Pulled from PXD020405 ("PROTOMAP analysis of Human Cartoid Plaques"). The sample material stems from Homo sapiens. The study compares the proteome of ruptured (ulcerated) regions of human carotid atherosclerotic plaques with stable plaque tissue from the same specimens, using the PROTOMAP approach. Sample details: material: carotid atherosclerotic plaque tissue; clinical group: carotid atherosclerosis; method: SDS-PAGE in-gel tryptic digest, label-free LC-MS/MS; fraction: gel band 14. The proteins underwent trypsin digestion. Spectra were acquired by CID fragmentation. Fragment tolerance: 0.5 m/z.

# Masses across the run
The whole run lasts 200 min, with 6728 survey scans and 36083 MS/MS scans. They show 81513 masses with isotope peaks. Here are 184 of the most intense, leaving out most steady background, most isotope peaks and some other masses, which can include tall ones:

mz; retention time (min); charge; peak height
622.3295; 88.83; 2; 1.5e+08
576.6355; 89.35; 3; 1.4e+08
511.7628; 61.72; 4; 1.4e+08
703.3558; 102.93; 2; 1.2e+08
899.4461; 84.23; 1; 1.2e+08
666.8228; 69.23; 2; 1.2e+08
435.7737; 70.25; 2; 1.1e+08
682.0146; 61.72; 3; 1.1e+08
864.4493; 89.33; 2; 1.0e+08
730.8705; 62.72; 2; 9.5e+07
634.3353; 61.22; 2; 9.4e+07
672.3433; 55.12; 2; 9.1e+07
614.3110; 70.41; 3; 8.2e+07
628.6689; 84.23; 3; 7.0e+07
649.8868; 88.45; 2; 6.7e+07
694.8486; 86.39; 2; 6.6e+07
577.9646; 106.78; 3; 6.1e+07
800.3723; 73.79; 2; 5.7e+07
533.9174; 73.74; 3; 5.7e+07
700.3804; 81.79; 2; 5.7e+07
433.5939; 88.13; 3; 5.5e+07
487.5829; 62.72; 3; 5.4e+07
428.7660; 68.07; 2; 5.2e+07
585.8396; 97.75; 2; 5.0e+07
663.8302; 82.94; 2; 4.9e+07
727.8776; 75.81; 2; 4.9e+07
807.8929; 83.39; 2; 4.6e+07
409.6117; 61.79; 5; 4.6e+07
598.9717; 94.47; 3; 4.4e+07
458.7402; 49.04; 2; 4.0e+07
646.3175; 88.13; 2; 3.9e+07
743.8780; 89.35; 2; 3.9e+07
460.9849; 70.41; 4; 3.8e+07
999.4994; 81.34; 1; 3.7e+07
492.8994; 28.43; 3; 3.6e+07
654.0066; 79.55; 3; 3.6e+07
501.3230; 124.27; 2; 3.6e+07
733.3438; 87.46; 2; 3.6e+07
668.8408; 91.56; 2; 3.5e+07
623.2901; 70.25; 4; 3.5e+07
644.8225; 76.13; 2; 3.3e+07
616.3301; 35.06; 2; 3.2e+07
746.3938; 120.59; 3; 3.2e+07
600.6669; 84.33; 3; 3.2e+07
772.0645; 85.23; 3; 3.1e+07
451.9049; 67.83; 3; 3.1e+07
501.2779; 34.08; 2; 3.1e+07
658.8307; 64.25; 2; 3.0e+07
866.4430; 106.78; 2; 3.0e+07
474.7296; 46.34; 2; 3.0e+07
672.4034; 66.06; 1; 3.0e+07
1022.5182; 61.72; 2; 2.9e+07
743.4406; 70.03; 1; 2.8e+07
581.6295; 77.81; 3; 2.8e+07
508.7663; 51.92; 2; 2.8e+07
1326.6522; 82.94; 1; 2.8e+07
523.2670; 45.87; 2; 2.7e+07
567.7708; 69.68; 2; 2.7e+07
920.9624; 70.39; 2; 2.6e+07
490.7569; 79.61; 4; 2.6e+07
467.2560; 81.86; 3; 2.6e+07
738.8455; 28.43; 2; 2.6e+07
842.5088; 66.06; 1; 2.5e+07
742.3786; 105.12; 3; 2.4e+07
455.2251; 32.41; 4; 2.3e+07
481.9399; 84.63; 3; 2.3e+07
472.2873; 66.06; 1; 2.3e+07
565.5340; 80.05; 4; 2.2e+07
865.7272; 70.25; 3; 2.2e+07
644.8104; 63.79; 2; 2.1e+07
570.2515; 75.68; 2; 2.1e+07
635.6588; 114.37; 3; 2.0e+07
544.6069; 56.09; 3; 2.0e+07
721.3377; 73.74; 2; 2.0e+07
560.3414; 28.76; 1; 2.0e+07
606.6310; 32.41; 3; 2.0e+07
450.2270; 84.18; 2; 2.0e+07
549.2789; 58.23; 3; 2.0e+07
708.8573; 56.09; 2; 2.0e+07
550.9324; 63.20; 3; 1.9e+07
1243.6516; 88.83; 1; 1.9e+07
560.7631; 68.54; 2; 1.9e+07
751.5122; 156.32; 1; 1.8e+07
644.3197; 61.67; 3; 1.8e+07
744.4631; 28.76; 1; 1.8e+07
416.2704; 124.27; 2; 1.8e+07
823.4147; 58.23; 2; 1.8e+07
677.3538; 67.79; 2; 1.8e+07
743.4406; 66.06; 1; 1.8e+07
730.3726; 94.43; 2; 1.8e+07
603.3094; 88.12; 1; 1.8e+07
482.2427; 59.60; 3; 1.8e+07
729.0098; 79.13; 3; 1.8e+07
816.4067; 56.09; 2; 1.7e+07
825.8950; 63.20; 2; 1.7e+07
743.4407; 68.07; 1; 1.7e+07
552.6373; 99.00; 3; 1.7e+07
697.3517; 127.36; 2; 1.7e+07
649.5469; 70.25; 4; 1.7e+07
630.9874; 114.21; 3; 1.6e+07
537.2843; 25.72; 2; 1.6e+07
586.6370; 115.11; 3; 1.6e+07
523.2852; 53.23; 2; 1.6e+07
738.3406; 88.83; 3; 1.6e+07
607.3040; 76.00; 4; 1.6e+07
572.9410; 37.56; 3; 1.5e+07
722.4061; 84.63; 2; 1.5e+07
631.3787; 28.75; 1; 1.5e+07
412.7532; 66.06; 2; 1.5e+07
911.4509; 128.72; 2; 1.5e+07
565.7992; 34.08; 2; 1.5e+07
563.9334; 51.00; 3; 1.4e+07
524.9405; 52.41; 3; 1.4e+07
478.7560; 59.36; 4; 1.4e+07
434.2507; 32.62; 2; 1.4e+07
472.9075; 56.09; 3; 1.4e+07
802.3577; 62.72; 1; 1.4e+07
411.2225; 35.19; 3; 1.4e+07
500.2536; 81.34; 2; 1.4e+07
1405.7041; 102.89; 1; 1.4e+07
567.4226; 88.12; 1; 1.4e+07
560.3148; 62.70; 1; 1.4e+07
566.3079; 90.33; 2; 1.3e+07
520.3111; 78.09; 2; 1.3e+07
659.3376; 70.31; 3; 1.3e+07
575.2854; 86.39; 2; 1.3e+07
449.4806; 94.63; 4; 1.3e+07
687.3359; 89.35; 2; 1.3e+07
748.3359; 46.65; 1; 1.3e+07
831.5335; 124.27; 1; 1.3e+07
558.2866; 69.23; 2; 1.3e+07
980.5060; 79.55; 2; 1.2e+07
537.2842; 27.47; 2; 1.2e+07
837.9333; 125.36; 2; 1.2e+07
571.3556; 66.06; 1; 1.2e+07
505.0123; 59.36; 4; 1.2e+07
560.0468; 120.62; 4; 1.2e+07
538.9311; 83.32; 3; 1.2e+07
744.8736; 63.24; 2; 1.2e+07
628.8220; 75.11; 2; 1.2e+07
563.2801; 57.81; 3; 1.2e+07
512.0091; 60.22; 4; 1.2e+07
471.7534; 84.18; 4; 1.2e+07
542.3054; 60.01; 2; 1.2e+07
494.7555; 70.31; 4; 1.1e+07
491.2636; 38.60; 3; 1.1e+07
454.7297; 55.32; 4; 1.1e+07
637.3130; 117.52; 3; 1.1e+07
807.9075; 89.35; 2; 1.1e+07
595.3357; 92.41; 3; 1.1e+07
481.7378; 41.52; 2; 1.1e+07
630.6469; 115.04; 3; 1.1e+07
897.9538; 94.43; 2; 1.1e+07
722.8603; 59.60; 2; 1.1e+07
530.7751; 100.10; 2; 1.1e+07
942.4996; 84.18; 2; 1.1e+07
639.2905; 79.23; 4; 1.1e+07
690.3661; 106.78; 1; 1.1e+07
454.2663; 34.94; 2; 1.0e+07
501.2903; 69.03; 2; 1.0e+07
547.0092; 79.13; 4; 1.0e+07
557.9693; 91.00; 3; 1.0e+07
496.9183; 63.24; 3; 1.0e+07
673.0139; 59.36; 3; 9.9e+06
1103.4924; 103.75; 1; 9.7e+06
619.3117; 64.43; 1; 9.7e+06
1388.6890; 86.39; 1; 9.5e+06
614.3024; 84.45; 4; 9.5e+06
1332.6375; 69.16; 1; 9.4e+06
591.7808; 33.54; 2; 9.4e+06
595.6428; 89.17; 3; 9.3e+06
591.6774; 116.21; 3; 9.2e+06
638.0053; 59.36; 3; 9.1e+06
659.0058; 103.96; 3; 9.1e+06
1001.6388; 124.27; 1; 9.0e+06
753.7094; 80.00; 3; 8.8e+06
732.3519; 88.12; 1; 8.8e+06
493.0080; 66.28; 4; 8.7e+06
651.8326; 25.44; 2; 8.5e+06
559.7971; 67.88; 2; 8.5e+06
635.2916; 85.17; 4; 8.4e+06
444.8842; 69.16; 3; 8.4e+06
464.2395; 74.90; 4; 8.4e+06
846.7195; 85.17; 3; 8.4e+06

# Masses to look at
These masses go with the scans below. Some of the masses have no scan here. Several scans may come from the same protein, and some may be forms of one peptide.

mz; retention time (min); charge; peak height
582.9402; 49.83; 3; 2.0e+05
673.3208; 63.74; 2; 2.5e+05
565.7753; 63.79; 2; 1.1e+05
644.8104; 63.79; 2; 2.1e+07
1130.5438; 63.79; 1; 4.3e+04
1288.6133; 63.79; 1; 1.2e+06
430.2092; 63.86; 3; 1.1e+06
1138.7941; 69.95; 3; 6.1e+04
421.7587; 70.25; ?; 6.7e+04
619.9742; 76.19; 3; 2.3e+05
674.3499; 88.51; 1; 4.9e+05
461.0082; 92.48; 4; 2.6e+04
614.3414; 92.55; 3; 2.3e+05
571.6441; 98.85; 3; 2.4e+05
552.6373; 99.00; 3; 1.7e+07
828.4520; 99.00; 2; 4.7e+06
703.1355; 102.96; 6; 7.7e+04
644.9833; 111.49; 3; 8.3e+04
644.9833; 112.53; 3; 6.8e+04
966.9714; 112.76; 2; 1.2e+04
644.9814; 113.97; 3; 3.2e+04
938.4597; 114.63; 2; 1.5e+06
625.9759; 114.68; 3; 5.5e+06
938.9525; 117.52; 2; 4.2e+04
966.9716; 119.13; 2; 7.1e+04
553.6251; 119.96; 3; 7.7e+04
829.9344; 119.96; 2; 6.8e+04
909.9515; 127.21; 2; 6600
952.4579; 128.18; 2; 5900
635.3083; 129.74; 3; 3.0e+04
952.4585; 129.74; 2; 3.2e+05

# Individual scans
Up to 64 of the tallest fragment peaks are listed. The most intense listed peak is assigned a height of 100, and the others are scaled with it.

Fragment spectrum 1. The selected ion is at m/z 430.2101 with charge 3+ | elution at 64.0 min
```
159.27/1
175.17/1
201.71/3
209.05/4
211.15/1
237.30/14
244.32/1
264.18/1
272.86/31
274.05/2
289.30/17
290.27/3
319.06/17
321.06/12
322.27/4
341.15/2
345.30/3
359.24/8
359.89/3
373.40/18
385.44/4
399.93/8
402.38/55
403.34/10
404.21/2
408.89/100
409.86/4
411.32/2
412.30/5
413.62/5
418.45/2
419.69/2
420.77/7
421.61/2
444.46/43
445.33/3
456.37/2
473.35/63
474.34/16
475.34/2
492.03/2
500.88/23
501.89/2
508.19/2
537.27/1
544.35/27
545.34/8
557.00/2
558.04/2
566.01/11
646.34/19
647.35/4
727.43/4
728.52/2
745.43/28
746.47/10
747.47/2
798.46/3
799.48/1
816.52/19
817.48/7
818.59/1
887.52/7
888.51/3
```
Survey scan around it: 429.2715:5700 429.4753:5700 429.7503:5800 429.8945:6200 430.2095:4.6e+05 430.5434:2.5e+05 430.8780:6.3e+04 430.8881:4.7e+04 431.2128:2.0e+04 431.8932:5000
Proposed peptides: {"ASDAEGDVAALNR": "firm"}
Marked peaks:
* 201.71 = y3 2+
* 237.30 = y4 2+
* 272.86 = y5 2+
* 289.30 = y2
* 345.30 = b4
* 373.40 = b8 2+
* 402.38 = y3
* 403.34 = y3 M+1
* 444.46 = b10 2+
* 473.35 = y4
* 500.88 = b11 2+
* 544.35 = y5
* 545.34 = y5 M+1
* 566.01 = y11 2+
* 646.34 = b7
* 647.35 = b7 M+1
* 727.43 = b8-H2O
* 728.52 = b8-H2O M+1
* 745.43 = b8
* 746.47 = b8 M+1
* 816.52 = b9
* 817.48 = b9 M+1
* 887.52 = b10
* 888.51 = b10 M+1

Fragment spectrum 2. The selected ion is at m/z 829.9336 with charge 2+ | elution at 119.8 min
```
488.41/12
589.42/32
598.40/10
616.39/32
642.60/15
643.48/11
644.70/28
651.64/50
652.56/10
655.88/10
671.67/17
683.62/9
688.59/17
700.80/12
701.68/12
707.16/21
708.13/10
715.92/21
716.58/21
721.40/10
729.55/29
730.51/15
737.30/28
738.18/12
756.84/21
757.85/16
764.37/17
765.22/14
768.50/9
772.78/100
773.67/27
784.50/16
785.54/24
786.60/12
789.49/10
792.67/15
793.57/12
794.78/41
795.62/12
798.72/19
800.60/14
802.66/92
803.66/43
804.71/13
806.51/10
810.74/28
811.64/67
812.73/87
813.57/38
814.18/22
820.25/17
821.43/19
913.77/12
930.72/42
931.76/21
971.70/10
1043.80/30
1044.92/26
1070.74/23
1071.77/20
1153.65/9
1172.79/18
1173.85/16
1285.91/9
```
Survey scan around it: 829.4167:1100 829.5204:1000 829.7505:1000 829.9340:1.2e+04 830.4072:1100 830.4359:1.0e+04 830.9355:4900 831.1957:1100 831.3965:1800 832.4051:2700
Proposed peptides: {"DLEEELKNVTNNLK": "firm"}
Marked peaks:
* 488.41 = y4
* 589.42 = y5
* 598.40 = b5-H2O
* 616.39 = b5
* 651.64 = y11 2+
* 688.59 = y6
* 729.55 = b6
* 730.51 = b6 M+1
* 772.78 = y13 2+
* 785.54 = y7-NH3
* 786.60 = y7-NH3 M+1
* 802.66 = y7
* 803.66 = y7 M+1
* 930.72 = y8
* 931.76 = y8 M+1
* 971.70 = b8
* 1043.80 = y9
* 1070.74 = b9
* 1071.77 = b9 M+1
* 1153.65 = b10-H2O
* 1172.79 = y10
* 1173.85 = y10 M+1
* 1285.91 = b11

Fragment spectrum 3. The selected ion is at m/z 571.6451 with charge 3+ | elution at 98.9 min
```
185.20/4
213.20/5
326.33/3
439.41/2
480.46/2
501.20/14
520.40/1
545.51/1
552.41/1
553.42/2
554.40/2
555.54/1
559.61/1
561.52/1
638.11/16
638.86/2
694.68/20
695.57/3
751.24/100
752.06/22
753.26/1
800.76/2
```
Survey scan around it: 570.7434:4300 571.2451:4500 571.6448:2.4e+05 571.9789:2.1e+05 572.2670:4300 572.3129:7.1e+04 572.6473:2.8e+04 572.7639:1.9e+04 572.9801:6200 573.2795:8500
Proposed peptides: {"LVILEGELERAE(cam)ER": "speculative", "LVILEGELERAEE(cam)R": "speculative", "LVILEGELE(cam)RAEER": "speculative"}
The peaks do not settle the modification site.
Marked peaks, assuming the first:
* 185.20 = a2
* 213.20 = b2
* 326.33 = b3
* 501.20 = y12 3+
* 638.11 = y10 2+
* 694.68 = y11 2+
* 751.24 = y12 2+

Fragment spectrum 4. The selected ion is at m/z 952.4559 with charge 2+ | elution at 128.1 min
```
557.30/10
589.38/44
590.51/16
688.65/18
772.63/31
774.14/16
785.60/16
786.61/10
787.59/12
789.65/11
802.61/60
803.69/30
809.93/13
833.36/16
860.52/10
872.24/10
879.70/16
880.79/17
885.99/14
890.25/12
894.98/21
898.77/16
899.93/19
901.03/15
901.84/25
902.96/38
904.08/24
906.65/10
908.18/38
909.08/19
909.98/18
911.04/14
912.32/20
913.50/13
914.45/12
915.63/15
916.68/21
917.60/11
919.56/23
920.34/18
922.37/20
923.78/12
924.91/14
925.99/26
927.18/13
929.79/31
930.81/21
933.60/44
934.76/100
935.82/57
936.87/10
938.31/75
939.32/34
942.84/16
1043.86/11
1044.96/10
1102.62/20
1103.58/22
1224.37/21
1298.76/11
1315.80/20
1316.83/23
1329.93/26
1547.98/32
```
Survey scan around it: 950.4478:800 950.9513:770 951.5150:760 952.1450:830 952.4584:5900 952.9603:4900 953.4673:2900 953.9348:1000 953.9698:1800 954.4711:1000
Proposed peptides: none found

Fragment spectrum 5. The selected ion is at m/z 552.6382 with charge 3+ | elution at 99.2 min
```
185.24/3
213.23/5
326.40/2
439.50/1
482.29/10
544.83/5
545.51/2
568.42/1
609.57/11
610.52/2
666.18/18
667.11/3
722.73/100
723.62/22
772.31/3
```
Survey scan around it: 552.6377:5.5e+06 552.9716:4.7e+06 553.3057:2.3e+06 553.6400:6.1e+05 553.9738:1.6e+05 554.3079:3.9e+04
Proposed peptides: {"LVILEGELERAEER": "good"}
Marked peaks:
* 185.24 = a2
* 213.23 = b2
* 326.40 = b3
* 439.50 = b4
* 482.29 = y12 3+
* 544.83 = y9 2+
* 568.42 = b5
* 609.57 = y10 2+
* 666.18 = y11 2+
* 722.73 = y12 2+

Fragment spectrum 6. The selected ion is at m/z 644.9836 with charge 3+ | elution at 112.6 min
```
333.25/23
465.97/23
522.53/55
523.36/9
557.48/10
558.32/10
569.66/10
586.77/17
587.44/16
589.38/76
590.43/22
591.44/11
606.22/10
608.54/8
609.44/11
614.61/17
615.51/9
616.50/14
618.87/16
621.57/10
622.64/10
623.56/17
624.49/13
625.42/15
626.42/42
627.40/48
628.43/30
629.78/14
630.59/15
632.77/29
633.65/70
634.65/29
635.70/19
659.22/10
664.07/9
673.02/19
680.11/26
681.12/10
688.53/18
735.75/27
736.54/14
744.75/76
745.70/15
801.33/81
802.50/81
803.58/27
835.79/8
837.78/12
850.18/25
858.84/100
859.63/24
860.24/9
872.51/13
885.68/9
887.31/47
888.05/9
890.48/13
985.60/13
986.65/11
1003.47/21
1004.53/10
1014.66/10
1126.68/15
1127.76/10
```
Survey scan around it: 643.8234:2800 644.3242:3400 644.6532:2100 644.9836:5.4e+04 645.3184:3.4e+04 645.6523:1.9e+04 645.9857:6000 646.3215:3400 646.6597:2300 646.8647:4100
Proposed peptides: {"C(cam)GDLEE(cam)ELKNVTNNLK": "tentative", "C(cam)GDLEEE(cam)LKNVTNNLK": "speculative", "C(cam)GDLE(cam)EELKNVTNNLK": "speculative"}
The peaks do not settle the modification site.
Marked peaks, assuming the first:
* 465.97 = y8 2+
* 522.53 = y9 2+
* 557.48 = b9-H2O 2+
* 589.38 = y5
* 590.43 = y5 M+1
* 623.56 = b10 2+
* 673.02 = b11 2+
* 680.11 = y11 2+
* 688.53 = y6
* 744.75 = y12 2+
* 801.33 = y13 2+
* 802.50 = y7
* 803.58 = y7 M+1
* 858.84 = y14 2+
* 887.31 = y15 2+
* 1003.47 = b8
* 1004.53 = b8 M+1

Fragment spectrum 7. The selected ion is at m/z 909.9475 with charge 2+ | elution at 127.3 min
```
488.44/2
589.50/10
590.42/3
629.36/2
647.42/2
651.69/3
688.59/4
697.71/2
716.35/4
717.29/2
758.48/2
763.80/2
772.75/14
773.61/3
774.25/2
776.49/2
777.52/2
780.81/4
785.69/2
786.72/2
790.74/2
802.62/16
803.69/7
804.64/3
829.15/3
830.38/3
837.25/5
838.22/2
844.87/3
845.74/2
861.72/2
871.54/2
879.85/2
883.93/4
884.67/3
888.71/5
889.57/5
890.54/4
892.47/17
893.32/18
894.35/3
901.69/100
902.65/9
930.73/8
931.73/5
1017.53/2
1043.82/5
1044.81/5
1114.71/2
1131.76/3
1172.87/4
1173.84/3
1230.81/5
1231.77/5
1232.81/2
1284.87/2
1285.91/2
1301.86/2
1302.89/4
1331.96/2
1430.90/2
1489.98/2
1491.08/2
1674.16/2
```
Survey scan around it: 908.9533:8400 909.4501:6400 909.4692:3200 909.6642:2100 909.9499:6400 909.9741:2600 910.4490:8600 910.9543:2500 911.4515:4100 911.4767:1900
Against scan 2, this peptide measures about 160.03 Da heavier. The peaks in common include scan 2's y5, y6, y7, y8, y9, y10, y11 2+ and y13 2+. Shifted by that mass: that scan's b5 to 776.49 (b7 here), b6 to 889.57 (b8 here), b8 to 1131.76 (b10 here), b9 to 1230.81 (b11 here).
Proposed peptides: {"CGDLEEELKNVTNNLK": "firm"}
Marked peaks:
* 488.44 = y4
* 589.50 = y5
* 590.42 = y5 M+1
* 629.36 = b6-H2O
* 647.42 = b6
* 651.69 = y11 2+
* 688.59 = y6
* 758.48 = b7-H2O
* 772.75 = y13 2+
* 776.49 = b7
* 802.62 = y7
* 803.69 = y7 M+1
* 871.54 = b8-H2O
* 889.57 = b8
* 930.73 = y8
* 931.73 = y8 M+1
* 1043.82 = y9
* 1131.76 = b10
* 1172.87 = y10
* 1173.84 = y10 M+1
* 1230.81 = b11
* 1284.87 = y11-NH3
* 1301.86 = y11

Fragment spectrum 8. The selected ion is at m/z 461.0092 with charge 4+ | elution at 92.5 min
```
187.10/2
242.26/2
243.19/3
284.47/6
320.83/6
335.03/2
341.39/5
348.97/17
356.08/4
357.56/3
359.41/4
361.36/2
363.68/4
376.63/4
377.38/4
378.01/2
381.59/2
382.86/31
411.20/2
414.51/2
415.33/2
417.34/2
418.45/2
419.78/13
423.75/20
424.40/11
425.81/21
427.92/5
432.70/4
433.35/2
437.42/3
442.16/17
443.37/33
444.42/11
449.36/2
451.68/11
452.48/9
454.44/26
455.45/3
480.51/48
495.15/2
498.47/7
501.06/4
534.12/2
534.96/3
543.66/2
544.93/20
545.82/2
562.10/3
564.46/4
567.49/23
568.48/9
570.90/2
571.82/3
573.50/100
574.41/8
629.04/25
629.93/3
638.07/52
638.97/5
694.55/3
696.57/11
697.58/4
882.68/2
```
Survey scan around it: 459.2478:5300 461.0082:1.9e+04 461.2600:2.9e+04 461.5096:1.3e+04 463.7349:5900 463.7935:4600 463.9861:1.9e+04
Proposed peptides: {"KLVILEGELERAEE(cam)R": "tentative", "KLVILEGELE(cam)RAEER": "speculative", "KLVILEGELERAE(cam)ER": "speculative"}
The peaks do not settle the modification site.
Marked peaks, assuming the first:
* 242.26 = b2
* 341.39 = b3
* 348.97 = b6 2+
* 377.38 = b7 2+
* 382.86 = y9 3+
* 423.75 = y6 2+
* 425.81 = y10 3+
* 437.42 = b4-NH3
* 442.16 = b8 2+
* 451.68 = b12 3+
* 454.44 = b4
* 455.45 = b4 M+1
* 480.51 = y7 2+
* 498.47 = b9 2+
* 544.93 = y8 2+
* 567.49 = b5
* 568.48 = b5 M+1
* 573.50 = y9 2+
* 629.04 = y10-H2O 2+
* 638.07 = y10 2+
* 694.55 = y11 2+
* 696.57 = b6
* 697.58 = b6 M+1
* 882.68 = b8

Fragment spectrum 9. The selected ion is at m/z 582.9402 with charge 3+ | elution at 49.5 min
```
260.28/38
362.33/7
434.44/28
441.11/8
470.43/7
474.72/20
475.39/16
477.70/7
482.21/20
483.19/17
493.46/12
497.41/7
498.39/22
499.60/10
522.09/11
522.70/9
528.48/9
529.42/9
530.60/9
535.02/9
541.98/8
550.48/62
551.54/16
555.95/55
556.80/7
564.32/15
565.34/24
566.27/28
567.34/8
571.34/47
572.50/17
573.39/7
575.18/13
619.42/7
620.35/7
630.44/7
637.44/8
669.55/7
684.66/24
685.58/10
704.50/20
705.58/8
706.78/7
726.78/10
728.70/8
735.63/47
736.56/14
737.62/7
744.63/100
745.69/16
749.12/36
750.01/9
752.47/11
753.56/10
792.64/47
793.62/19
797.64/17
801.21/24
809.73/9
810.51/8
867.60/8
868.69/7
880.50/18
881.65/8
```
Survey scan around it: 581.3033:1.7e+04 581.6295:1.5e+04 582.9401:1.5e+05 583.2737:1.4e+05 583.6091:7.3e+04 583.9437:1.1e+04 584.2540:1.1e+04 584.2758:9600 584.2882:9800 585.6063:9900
Proposed peptides: {"YSEKEDKYEE(cam)EIK": "speculative", "YSEKEDKYEEE(cam)IK": "speculative"}
The peaks do not settle the modification site.
Marked peaks, assuming the first:
* 260.28 = y2
* 362.33 = b3-H2O
* 434.44 = y6 2+
* 441.11 = b7 2+
* 498.39 = y7 2+
* 555.95 = y8 2+
* 575.18 = y4
* 619.42 = b5-H2O
* 637.44 = b5
* 684.66 = y10 2+
* 704.50 = y5
* 705.58 = y5 M+1
* 735.63 = b11-H2O 2+
* 744.63 = b11 2+
* 749.12 = y11 2+
* 752.47 = b6
* 792.64 = y12 2+
* 801.21 = b12 2+
* 867.60 = y6
* 880.50 = b7
* 881.65 = b7 M+1

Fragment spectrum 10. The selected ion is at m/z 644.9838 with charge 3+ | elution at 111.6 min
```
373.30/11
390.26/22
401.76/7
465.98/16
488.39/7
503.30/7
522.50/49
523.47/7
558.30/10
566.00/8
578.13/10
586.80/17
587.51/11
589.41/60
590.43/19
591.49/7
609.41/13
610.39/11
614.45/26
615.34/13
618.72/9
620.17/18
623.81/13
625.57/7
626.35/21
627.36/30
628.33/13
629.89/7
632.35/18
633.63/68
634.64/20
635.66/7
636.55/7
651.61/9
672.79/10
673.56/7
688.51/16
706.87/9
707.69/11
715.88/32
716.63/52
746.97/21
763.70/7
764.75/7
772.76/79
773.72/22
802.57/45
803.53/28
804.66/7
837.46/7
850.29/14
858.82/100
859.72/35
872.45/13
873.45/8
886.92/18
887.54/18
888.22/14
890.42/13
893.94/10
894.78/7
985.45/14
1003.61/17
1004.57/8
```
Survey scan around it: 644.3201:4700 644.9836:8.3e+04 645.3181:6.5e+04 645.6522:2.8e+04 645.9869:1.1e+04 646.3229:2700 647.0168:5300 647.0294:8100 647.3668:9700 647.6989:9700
Compared with scan 7, this peptide measures about 114.05 Da heavier. The peaks in common include scan 7's y4, y5, y6, y7, y11 2+ and y13 2+. Shifted by that mass: that scan's b7 to 890.42, b8 to 1003.61.
Proposed peptides: {"C(cam)GD(cam)LEEELKNVTNNLK": "fair", "(cam)-C(cam)GDLEEELKNVTNNLK": "speculative"}
The peaks do not settle the modification site.
Marked peaks, assuming the first:
* 390.26 = b3
* 401.76 = y7 2+
* 465.98 = y8 2+
* 488.39 = y4
* 503.30 = b4
* 522.50 = y9 2+
* 589.41 = y5
* 590.43 = y5 M+1
* 632.35 = b5
* 651.61 = y11 2+
* 688.51 = y6
* 715.88 = y12 2+
* 763.70 = y13-H2O 2+
* 772.76 = y13 2+
* 802.57 = y7
* 803.53 = y7 M+1
* 837.46 = b14 2+
* 858.82 = y14 2+
* 872.45 = b7-H2O
* 873.45 = b7-H2O M+1
* 890.42 = b7
* 893.94 = b15 2+
* 985.45 = b8-H2O
* 1003.61 = b8
* 1004.57 = b8 M+1

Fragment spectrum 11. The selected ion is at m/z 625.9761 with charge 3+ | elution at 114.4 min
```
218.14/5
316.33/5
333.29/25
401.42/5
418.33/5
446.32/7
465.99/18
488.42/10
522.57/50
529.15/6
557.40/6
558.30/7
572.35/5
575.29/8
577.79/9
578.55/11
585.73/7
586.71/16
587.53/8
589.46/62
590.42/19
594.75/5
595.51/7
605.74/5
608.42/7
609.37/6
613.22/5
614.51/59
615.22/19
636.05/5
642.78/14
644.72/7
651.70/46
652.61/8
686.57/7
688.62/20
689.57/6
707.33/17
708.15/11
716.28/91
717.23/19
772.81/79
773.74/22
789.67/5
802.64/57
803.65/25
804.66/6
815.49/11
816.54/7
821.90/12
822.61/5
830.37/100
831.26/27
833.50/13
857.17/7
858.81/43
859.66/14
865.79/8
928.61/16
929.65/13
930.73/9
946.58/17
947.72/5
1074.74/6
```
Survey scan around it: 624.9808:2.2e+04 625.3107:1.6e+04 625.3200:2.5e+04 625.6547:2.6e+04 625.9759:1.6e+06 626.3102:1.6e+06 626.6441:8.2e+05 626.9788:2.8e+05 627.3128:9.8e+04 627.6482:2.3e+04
Compared with scan 7, the neutral mass is about 57.03 Da heavier. Recurring here: that scan's y4, y5, y6, y7, y11 2+ and y13 2+. Shifted by that mass: scan 7's b7 to 833.50, b8 to 946.58.
Proposed peptides: {"C(cam)GDLEEELKNVTNNLK": "firm"}
Marked peaks:
* 218.14 = b2
* 333.29 = b3
* 418.33 = a4
* 446.32 = b4
* 465.99 = y8 2+
* 488.42 = y4
* 522.57 = y9 2+
* 557.40 = b5-H2O
* 575.29 = b5
* 589.46 = y5
* 590.42 = y5 M+1
* 651.70 = y11 2+
* 688.62 = y6
* 689.57 = y6 M+1
* 716.28 = y12 2+
* 772.81 = y13 2+
* 802.64 = y7
* 803.65 = y7 M+1
* 815.49 = b7-H2O
* 816.54 = b7-H2O M+1
* 830.37 = y14 2+
* 833.50 = b7
* 858.81 = y15 2+
* 865.79 = b15 2+
* 946.58 = b8
* 947.72 = b8 M+1
* 1074.74 = b9

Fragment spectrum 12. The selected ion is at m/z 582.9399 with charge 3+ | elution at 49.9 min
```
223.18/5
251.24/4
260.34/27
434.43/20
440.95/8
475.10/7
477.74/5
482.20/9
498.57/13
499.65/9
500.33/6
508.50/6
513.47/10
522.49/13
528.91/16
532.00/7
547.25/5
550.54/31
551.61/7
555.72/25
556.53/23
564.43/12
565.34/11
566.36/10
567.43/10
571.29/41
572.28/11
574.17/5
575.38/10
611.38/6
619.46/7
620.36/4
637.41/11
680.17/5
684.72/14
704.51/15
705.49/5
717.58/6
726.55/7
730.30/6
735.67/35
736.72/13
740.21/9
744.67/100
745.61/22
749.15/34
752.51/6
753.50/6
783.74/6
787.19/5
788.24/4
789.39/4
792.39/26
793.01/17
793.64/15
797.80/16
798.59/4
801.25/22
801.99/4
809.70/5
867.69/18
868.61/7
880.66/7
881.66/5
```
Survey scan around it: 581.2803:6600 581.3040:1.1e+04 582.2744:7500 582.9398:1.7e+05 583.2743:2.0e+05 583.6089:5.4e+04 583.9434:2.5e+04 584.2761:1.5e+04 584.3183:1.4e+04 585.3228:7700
Proposed peptides: {"YSEKEDKYEE(cam)EIK": "tentative", "YSEKEDKYEEE(cam)IK": "speculative", "YSEKEDKYE(cam)EEIK": "speculative"}
The peaks do not settle the modification site.
Marked peaks, assuming the first:
* 223.18 = a2
* 251.24 = b2
* 260.34 = y2
* 434.43 = y6 2+
* 440.95 = b7 2+
* 498.57 = y7 2+
* 508.50 = b4
* 513.47 = b8-H2O 2+
* 522.49 = b8 2+
* 575.38 = y4
* 619.46 = b5-H2O
* 637.41 = b5
* 684.72 = y10 2+
* 704.51 = y5
* 705.49 = y5 M+1
* 735.67 = b11-H2O 2+
* 744.67 = b11 2+
* 749.15 = y11 2+
* 752.51 = b6
* 801.25 = b12 2+
* 867.69 = y6
* 868.61 = y6 M+1
* 880.66 = b7

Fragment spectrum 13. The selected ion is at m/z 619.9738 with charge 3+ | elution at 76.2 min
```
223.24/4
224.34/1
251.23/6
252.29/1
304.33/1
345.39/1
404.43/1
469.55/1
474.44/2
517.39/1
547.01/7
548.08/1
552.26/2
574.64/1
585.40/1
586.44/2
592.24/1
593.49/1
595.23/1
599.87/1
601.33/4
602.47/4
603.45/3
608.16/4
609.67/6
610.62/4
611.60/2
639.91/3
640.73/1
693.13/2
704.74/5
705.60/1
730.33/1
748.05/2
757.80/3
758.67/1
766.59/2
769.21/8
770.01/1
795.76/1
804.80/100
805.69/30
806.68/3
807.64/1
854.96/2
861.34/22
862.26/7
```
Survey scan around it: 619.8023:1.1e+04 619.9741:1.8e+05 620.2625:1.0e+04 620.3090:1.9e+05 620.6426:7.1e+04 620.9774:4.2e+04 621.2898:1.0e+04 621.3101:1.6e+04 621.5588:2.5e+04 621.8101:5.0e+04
Proposed peptides: {"HIAEEADRK(ac)YEEVAR": "good"}
Marked peaks:
* 223.24 = a2
* 251.23 = b2
* 639.91 = y10 2+
* 704.74 = y11 2+
* 757.80 = b12 2+
* 769.21 = y12 2+
* 804.80 = y13 2+
* 861.34 = y14 2+

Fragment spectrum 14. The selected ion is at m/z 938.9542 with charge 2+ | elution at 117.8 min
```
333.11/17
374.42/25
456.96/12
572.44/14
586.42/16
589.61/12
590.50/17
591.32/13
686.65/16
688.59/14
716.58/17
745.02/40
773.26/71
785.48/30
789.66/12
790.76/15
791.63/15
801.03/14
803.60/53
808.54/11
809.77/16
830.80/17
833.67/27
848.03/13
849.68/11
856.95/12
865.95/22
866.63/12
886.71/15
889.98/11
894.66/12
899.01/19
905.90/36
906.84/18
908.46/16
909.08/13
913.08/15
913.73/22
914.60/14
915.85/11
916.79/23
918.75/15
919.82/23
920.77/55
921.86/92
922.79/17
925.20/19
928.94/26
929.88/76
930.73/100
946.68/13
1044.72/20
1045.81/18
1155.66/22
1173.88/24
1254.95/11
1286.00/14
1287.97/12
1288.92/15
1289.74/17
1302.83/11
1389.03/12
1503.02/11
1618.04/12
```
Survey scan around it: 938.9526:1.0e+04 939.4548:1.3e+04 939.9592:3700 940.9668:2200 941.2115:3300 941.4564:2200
Relative to scan 11, the neutral mass is about 0.99 Da heavier. The peaks in common include that scan's b3, b7, b8, y5, y6, y12 2+, y13 2+ and y14 2+.
Proposed peptides: {"C(cam)GDLEEELKN(deam)VTNNLK": "tentative", "C(cam)GDLEEELKNVTNN(deam)LK": "speculative", "C(cam)GDLEEELKNVTN(deam)NLK": "speculative"}
The peaks do not settle the modification site.
Marked peaks, assuming the first:
* 333.11 = b3
* 374.42 = y3
* 572.44 = y5-NH3
* 589.61 = y5
* 688.59 = y6
* 716.58 = y12 2+
* 773.26 = y13 2+
* 785.48 = y7-H2O
* 803.60 = y7
* 830.80 = y14 2+
* 833.67 = b7
* 913.73 = y8-H2O
* 914.60 = y8-H2O M+1
* 929.88 = p-H2O 2+
* 946.68 = b8
* 1044.72 = y9
* 1173.88 = y10
* 1288.92 = b11
* 1302.83 = y11
* 1618.04 = b14

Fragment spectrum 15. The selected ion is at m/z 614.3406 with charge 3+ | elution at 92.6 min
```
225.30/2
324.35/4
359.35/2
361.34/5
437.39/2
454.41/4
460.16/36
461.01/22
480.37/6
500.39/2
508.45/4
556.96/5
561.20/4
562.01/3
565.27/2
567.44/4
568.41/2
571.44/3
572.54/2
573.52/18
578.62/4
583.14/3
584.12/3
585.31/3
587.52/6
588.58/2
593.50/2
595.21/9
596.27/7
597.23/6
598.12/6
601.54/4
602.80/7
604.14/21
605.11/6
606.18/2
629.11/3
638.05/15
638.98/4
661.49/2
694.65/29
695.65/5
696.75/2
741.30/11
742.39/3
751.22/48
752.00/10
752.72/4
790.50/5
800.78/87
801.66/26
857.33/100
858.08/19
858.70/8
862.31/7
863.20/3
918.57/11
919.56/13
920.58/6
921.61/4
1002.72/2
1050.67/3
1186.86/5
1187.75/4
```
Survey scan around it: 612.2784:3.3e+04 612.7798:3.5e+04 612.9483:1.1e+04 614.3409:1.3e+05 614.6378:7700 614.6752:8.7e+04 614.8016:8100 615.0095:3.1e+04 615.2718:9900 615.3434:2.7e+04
Proposed peptides: {"KLVILEGELERAEE(cam)R": "fair", "KLVILEGELERAE(cam)ER": "speculative"}
The peaks do not settle the modification site.
Marked peaks, assuming the first:
* 361.34 = y2
* 437.39 = b4-NH3
* 454.41 = b4
* 480.37 = y7 2+
* 561.20 = y4
* 567.44 = b5
* 573.52 = y9 2+
* 638.05 = y10 2+
* 694.65 = y11 2+
* 741.30 = b13 2+
* 751.22 = y12 2+
* 800.78 = y13 2+
* 857.33 = y14 2+

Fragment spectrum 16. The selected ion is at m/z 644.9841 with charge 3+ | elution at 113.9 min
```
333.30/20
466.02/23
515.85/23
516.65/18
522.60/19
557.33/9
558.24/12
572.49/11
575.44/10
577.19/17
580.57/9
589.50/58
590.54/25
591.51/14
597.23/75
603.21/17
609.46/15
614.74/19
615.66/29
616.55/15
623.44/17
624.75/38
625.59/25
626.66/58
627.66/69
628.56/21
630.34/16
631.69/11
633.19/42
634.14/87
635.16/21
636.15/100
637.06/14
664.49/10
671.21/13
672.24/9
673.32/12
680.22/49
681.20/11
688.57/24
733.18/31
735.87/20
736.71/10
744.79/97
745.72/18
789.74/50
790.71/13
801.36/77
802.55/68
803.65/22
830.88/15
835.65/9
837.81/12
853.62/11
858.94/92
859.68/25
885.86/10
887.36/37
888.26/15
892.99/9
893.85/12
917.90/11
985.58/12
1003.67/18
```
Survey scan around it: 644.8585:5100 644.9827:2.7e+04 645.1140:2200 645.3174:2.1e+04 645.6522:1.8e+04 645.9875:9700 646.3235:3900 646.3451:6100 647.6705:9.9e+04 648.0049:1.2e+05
Relative to scan 11, this peptide measures about 57.02 Da heavier. The peaks in common include scan 11's b3, b5, y5, y6, y8 2+ and y9 2+. Shifted by that mass, divided by the ion's charge: scan 11's b8 to 1003.67, y11 2+ to 680.22, y12 2+ to 744.79, y13 2+ to 801.36, y14 2+ to 858.94.
Proposed peptides: {"C(cam)GDLEEE(cam)LKNVTNNLK": "tentative", "C(cam)GDLEE(cam)ELKNVTNNLK": "speculative"}
The peaks do not settle the modification site.
Marked peaks, assuming the first:
* 333.30 = b3
* 466.02 = y8 2+
* 522.60 = y9 2+
* 557.33 = b5-H2O or b9-H2O 2+
* 575.44 = b5
* 589.50 = y5
* 590.54 = y5 M+1
* 615.66 = y10 2+
* 623.44 = b10 2+
* 680.22 = y11 2+
* 688.57 = y6
* 744.79 = y12 2+
* 801.36 = y13 2+
* 837.81 = b14 2+
* 858.94 = y14 2+
* 887.36 = y15 2+
* 1003.67 = b8

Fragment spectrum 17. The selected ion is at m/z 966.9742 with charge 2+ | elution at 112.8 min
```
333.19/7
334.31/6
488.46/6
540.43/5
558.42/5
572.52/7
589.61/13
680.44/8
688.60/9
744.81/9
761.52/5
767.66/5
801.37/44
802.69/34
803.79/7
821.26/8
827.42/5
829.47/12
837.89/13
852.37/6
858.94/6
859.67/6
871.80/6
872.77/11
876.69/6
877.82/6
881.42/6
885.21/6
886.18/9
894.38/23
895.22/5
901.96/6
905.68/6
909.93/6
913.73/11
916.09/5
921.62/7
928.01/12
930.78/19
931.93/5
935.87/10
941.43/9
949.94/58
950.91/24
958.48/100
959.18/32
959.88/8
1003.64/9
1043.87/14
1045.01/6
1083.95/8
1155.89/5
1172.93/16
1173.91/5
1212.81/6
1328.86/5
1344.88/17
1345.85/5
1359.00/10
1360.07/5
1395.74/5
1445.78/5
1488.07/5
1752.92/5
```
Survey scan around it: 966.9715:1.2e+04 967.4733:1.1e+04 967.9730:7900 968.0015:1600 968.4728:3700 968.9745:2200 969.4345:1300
Relative to scan 11, the neutral mass is about 57.03 Da heavier. Recurring here: scan 11's b3, y4, y5, y6 and y7. Moved by the same mass, divided by the ion's charge: that scan's b8 to 1003.64, b15 2+ to 894.38, y12 2+ to 744.81, y13 2+ to 801.37.
Proposed peptides: {"C(cam)GDLEE(cam)ELKNVTNNLK": "tentative", "C(cam)GDLE(cam)EELKNVTNNLK": "speculative"}
The peaks do not settle the modification site.
Marked peaks, assuming the first:
* 333.19 = b3
* 488.46 = y4
* 558.42 = b5-NH3
* 572.52 = y5-NH3
* 589.61 = y5
* 688.60 = y6
* 744.81 = y12 2+
* 761.52 = b6
* 801.37 = y13 2+
* 802.69 = y7
* 803.79 = y7 M+1
* 894.38 = b15 2+
* 913.73 = y8-NH3
* 930.78 = y8
* 931.93 = y8 M+1
* 1003.64 = b8
* 1043.87 = y9
* 1045.01 = y9 M+1
* 1155.89 = y10-NH3
* 1172.93 = y10
* 1173.91 = y10 M+1
* 1344.88 = b11
* 1345.85 = b11 M+1
* 1359.00 = y11
* 1360.07 = y11 M+1
* 1445.78 = b12
* 1488.07 = y12

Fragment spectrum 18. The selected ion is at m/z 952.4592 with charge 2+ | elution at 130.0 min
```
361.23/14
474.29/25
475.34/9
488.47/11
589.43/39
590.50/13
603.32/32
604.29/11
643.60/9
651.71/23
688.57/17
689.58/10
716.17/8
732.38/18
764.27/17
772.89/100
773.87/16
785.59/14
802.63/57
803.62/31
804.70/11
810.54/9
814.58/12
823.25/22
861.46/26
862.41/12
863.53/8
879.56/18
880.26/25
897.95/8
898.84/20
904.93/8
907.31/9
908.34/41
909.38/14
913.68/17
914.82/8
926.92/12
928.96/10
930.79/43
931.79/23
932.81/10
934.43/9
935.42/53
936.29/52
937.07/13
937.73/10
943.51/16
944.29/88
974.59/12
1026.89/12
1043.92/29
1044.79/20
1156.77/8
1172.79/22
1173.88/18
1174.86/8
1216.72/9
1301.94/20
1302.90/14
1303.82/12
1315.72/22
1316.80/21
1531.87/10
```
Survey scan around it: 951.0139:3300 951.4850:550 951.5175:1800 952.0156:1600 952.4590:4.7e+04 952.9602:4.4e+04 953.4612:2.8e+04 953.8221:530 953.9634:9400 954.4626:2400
Against scan 11, this peptide measures about 28.00 Da heavier. Recurring here: scan 11's y4, y5, y6, y7, y11 2+, y12 2+ and y13 2+. Moved by the same mass: scan 11's b3 to 361.23, b4 to 474.29, b5 to 603.32, b7 to 861.46, b8 to 974.59.
Proposed peptides: {"(fo)-C(cam)GDLEEELKNVTNNLK": "good"}
Marked peaks:
* 361.23 = b3
* 474.29 = b4
* 475.34 = b4 M+1
* 488.47 = y4
* 589.43 = y5
* 590.50 = y5 M+1
* 603.32 = b5
* 604.29 = b5 M+1
* 651.71 = y11 2+
* 688.57 = y6
* 689.58 = y6 M+1
* 716.17 = y12 2+
* 732.38 = b6
* 772.89 = y13 2+
* 785.59 = y7-NH3
* 802.63 = y7
* 803.62 = y7 M+1
* 861.46 = b7
* 862.41 = b7 M+1
* 879.56 = b15 2+
* 913.68 = y8-NH3
* 914.82 = y8-NH3 M+1
* 930.79 = y8
* 931.79 = y8 M+1
* 943.51 = p-H2O 2+
* 974.59 = b8
* 1172.79 = y10
* 1173.88 = y10 M+1
* 1216.72 = b10
* 1301.94 = y11
* 1302.90 = y11 M+1
* 1315.72 = b11
* 1316.80 = b11 M+1

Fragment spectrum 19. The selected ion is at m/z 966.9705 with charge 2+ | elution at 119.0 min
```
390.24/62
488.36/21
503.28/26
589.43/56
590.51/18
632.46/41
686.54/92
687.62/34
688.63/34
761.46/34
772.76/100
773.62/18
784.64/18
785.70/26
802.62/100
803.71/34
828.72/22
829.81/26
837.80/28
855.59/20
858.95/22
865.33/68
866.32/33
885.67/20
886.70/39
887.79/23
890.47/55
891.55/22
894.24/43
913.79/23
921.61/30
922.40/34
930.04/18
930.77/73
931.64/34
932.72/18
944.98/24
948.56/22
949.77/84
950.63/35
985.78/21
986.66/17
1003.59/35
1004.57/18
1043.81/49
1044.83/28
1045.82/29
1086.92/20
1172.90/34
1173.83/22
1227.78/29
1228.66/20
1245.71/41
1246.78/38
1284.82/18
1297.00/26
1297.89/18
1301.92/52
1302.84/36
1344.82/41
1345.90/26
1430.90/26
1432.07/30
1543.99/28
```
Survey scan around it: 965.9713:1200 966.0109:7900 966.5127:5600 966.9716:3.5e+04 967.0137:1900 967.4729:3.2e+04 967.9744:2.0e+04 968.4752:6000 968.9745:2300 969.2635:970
Compared with scan 11, this peptide measures about 57.02 Da heavier. Recurring here: scan 11's y4, y5, y7 and y13 2+. Shifted by that mass: scan 11's b3 to 390.24, b4 to 503.28, b5 to 632.46, b7 to 890.47, b8 to 1003.59.
Proposed peptides: {"(cam)-C(cam)GDLEEELKNVTNNLK": "tentative", "C(cam)GD(cam)LEEELKNVTNNLK": "speculative"}
The peaks do not settle the modification site.
Marked peaks, assuming the first:
* 390.24 = b3
* 488.36 = y4
* 503.28 = b4
* 589.43 = y5
* 590.51 = y5 M+1
* 632.46 = b5
* 761.46 = b6
* 772.76 = y13 2+
* 784.64 = y7-H2O
* 802.62 = y7
* 803.71 = y7 M+1
* 890.47 = b7
* 891.55 = b7 M+1
* 894.24 = b15 2+
* 930.77 = y8
* 931.64 = y8 M+1
* 1003.59 = b8
* 1004.57 = b8 M+1
* 1043.81 = y9
* 1044.83 = y9 M+1
* 1172.90 = y10
* 1173.83 = y10 M+1
* 1227.78 = b10-H2O
* 1245.71 = b10
* 1246.78 = b10 M+1
* 1284.82 = y11-NH3
* 1301.92 = y11
* 1302.84 = y11 M+1
* 1344.82 = b11
* 1345.90 = b11 M+1
* 1430.90 = y12
* 1543.99 = y13

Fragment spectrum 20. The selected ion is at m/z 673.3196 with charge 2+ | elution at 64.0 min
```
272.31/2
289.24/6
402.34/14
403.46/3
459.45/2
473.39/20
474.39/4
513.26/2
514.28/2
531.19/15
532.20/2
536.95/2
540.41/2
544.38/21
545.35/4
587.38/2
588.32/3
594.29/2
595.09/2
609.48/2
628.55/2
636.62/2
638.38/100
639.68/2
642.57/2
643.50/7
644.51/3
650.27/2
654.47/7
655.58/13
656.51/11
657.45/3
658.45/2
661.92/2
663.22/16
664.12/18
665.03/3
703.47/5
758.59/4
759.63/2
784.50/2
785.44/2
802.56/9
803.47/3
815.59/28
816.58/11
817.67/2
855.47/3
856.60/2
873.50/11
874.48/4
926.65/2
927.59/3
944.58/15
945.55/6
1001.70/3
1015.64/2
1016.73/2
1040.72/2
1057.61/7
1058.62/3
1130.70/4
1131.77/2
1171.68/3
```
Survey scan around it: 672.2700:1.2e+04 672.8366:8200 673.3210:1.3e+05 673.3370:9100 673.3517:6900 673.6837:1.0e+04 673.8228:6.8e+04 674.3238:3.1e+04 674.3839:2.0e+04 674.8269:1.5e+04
Proposed peptides: {"(cam)-ASDAEGDVAALNR": "tentative", "ASD(cam)AEGDVAALNR": "speculative", "ASDAE(cam)GDVAALNR": "speculative"}
The peaks do not settle the modification site.
Marked peaks, assuming the first:
* 289.24 = y2
* 402.34 = b4 or y3
* 473.39 = y4
* 474.39 = y4 M+1
* 531.19 = b5
* 532.20 = b5 M+1
* 544.38 = y5
* 545.35 = y5 M+1
* 588.32 = b6
* 643.50 = y6
* 644.51 = y6 M+1
* 703.47 = b7
* 758.59 = y7
* 759.63 = y7 M+1
* 784.50 = b8-H2O
* 785.44 = b8-NH3
* 802.56 = b8
* 803.47 = b8 M+1
* 815.59 = y8
* 816.58 = y8 M+1
* 855.47 = b9-H2O
* 873.50 = b9
* 874.48 = b9 M+1
* 927.59 = y9-NH3
* 944.58 = y9
* 945.55 = y9 M+1
* 1015.64 = y10
* 1016.73 = y10 M+1
* 1057.61 = b11
* 1058.62 = b11 M+1
* 1130.70 = y11
* 1131.77 = y11 M+1
* 1171.68 = b12

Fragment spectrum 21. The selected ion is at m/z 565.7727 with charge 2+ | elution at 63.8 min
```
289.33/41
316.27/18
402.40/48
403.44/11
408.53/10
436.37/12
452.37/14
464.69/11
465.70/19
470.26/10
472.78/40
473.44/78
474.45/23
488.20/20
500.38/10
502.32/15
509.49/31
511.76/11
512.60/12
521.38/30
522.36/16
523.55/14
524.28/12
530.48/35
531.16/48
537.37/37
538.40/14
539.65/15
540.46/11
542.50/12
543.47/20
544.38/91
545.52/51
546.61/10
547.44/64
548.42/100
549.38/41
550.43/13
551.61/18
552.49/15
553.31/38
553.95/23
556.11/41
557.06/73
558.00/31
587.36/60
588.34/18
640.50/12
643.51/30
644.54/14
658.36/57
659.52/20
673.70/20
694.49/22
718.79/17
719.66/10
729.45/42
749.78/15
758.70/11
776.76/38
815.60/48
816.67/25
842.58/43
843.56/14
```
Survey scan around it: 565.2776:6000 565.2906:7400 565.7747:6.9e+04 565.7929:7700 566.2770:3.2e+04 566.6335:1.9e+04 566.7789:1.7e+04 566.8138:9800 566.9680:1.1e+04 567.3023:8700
Relative to scan 1, this peptide measures about 158.08 Da lighter. Shared peaks include that scan's y2, y3, y4 and y5. Moved by the same mass: scan 1's b7 to 488.20 (b5 here), b8 to 587.36 (b6 here), b9 to 658.36 (b7 here), b10 to 729.45 (b8 here).
Proposed peptides: {"DAEGDVAALNR": "good"}
Marked peaks:
* 289.33 = y2
* 316.27 = b3
* 402.40 = y3
* 403.44 = y3 M+1
* 408.53 = y8 2+
* 470.26 = b5-H2O
* 472.78 = y9 2+
* 473.44 = y4
* 474.45 = y4 M+1
* 488.20 = b5
* 544.38 = y5
* 557.06 = p-H2O 2+
* 587.36 = b6
* 588.34 = b6 M+1
* 643.51 = y6
* 644.54 = y6 M+1
* 658.36 = b7
* 659.52 = b7 M+1
* 729.45 = b8
* 815.60 = y8
* 816.67 = y8 M+1
* 842.58 = b9
* 843.56 = b9 M+1

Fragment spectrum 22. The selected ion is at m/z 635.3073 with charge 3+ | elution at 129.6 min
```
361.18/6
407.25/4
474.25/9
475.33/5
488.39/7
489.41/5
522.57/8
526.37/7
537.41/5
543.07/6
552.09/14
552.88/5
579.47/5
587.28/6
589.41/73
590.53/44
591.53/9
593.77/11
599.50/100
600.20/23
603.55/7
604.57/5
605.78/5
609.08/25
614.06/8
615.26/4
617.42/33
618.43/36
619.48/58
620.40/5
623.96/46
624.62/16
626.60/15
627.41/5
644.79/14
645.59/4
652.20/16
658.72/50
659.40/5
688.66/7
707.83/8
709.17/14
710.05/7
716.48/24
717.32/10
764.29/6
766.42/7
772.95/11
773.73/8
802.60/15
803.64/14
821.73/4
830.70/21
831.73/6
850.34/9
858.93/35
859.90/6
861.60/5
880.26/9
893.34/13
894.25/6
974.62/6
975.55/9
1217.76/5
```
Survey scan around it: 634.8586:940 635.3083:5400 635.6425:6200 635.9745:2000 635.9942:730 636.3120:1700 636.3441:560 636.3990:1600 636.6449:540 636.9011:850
Same neutral mass as scan 18, in a different charge state and at about the same time. The peaks in common include scan 18's b3, b4, y4, y5 and y7.
Proposed peptides: {"(fo)-C(cam)GDLEEELKNVTNNLK": "good"}
Marked peaks:
* 361.18 = b3
* 474.25 = b4
* 488.39 = y4
* 522.57 = y9 2+
* 552.09 = b9 2+
* 589.41 = y5
* 600.20 = b10-NH3 2+ or b10-H2O 2+
* 609.08 = b10 2+
* 658.72 = b11 2+
* 709.17 = b12 2+
* 802.60 = y7
* 858.93 = y15 2+

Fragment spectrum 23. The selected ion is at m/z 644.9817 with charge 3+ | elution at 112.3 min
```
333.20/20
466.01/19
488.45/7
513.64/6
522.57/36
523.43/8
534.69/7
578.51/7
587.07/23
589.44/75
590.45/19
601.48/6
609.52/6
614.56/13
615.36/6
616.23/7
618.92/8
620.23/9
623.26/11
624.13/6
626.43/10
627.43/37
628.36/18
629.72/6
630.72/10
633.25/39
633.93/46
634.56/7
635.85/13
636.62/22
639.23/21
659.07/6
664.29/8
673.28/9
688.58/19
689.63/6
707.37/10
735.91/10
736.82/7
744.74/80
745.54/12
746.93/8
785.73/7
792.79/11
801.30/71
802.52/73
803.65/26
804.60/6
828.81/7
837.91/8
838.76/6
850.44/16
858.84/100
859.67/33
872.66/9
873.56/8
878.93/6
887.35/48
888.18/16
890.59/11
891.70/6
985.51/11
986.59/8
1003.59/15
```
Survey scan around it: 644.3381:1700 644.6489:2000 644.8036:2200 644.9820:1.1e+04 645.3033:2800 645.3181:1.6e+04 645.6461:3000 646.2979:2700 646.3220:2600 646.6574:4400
Proposed peptides: {"C(cam)GDLE(cam)EELKNVTNNLK": "tentative", "C(cam)GDLEEE(cam)LKNVTNNLK": "speculative", "C(cam)GDLEE(cam)ELKNVTNNLK": "speculative"}
The peaks do not settle the modification site.
Marked peaks, assuming the first:
* 333.20 = b3
* 466.01 = y8 2+
* 488.45 = y4
* 522.57 = y9 2+
* 587.07 = y10 2+
* 589.44 = y5
* 590.45 = y5 M+1
* 614.56 = b10-H2O 2+
* 623.26 = b10 2+
* 639.23 = p-H2O 3+
* 688.58 = y6
* 689.63 = y6 M+1
* 744.74 = y12 2+
* 801.30 = y13 2+
* 802.52 = y7
* 803.65 = y7 M+1
* 858.84 = y14 2+
* 887.35 = y15 2+
* 985.51 = b8-H2O
* 986.59 = b8-H2O M+1
* 1003.59 = b8

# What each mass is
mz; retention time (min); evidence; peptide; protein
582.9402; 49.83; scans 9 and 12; YSEKEDKYEE(cam)EIK (only a guess); TPM4 (or a close relative), if the peptide is right
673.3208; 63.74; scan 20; (cam)-ASDAEGDVAALNR (only a guess); TPM4, if the peptide is right
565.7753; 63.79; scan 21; DAEGDVAALNR; TPM4
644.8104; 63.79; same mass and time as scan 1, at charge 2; ASDAEGDVAALNR; TPM4
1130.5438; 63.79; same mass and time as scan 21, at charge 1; DAEGDVAALNR; TPM4
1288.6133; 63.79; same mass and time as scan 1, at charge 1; ASDAEGDVAALNR; TPM4
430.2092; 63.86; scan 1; ASDAEGDVAALNR; TPM4
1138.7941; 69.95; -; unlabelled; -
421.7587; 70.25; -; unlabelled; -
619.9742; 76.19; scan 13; HIAEEADRK(ac)YEEVAR; TPM4 (or a close relative)
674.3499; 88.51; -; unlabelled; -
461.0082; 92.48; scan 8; KLVILEGELERAEE(cam)R (only a guess); TPM4 (or a close relative), if the peptide is right
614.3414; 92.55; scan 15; KLVILEGELERAEE(cam)R (uncertain); TPM4 (or a close relative), if the peptide is right
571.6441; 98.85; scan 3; LVILEGELERAE(cam)ER (only a guess); TPM4 (or a close relative), if the peptide is right
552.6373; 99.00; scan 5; LVILEGELERAEER; TPM4 (or a close relative)
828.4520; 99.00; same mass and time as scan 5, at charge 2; LVILEGELERAEER; TPM4 (or a close relative)
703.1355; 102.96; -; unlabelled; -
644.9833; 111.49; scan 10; C(cam)GD(cam)LEEELKNVTNNLK (site uncertain); TPM4 (or a close relative)
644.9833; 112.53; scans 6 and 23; C(cam)GDLEE(cam)ELKNVTNNLK (only a guess); TPM4 (or a close relative), if the peptide is right
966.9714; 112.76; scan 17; C(cam)GDLEE(cam)ELKNVTNNLK (uncertain); TPM4 (or a close relative), if the peptide is right
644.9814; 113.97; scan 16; C(cam)GDLEEE(cam)LKNVTNNLK (site uncertain); TPM4 (or a close relative)
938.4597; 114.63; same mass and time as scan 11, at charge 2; C(cam)GDLEEELKNVTNNLK; TPM4 (or a close relative)
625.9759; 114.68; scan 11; C(cam)GDLEEELKNVTNNLK; TPM4 (or a close relative)
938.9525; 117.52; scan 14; C(cam)GDLEEELKN(deam)VTNNLK (site uncertain); TPM4 (or a close relative)
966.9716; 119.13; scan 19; (cam)-C(cam)GDLEEELKNVTNNLK (uncertain); TPM4 (or a close relative), if the peptide is right
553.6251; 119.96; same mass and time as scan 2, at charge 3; DLEEELKNVTNNLK; TPM4 (or a close relative)
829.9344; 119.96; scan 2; DLEEELKNVTNNLK; TPM4 (or a close relative)
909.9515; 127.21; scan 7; CGDLEEELKNVTNNLK; TPM4 (or a close relative)
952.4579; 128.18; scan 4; unlabelled; -
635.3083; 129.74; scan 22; (fo)-C(cam)GDLEEELKNVTNNLK; TPM4 (or a close relative)
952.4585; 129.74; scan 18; (fo)-C(cam)GDLEEELKNVTNNLK; TPM4 (or a close relative)

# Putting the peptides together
- Scans 1, 2, 5, 7, 10, 11, 13, 14, 16, 18, 21 and 22: 6 peptides of Isoform 2 of Tropomyosin alpha-4 chain (TPM4, P67936-2). These scans cover residues 78-90, 153-167, 169-182 and 190-205 of its 284 residues. 4 of the peptides could also come from a close relative. Scans 3, 6, 8, 9, 12, 15, 17, 19, 20 and 23 may belong here too.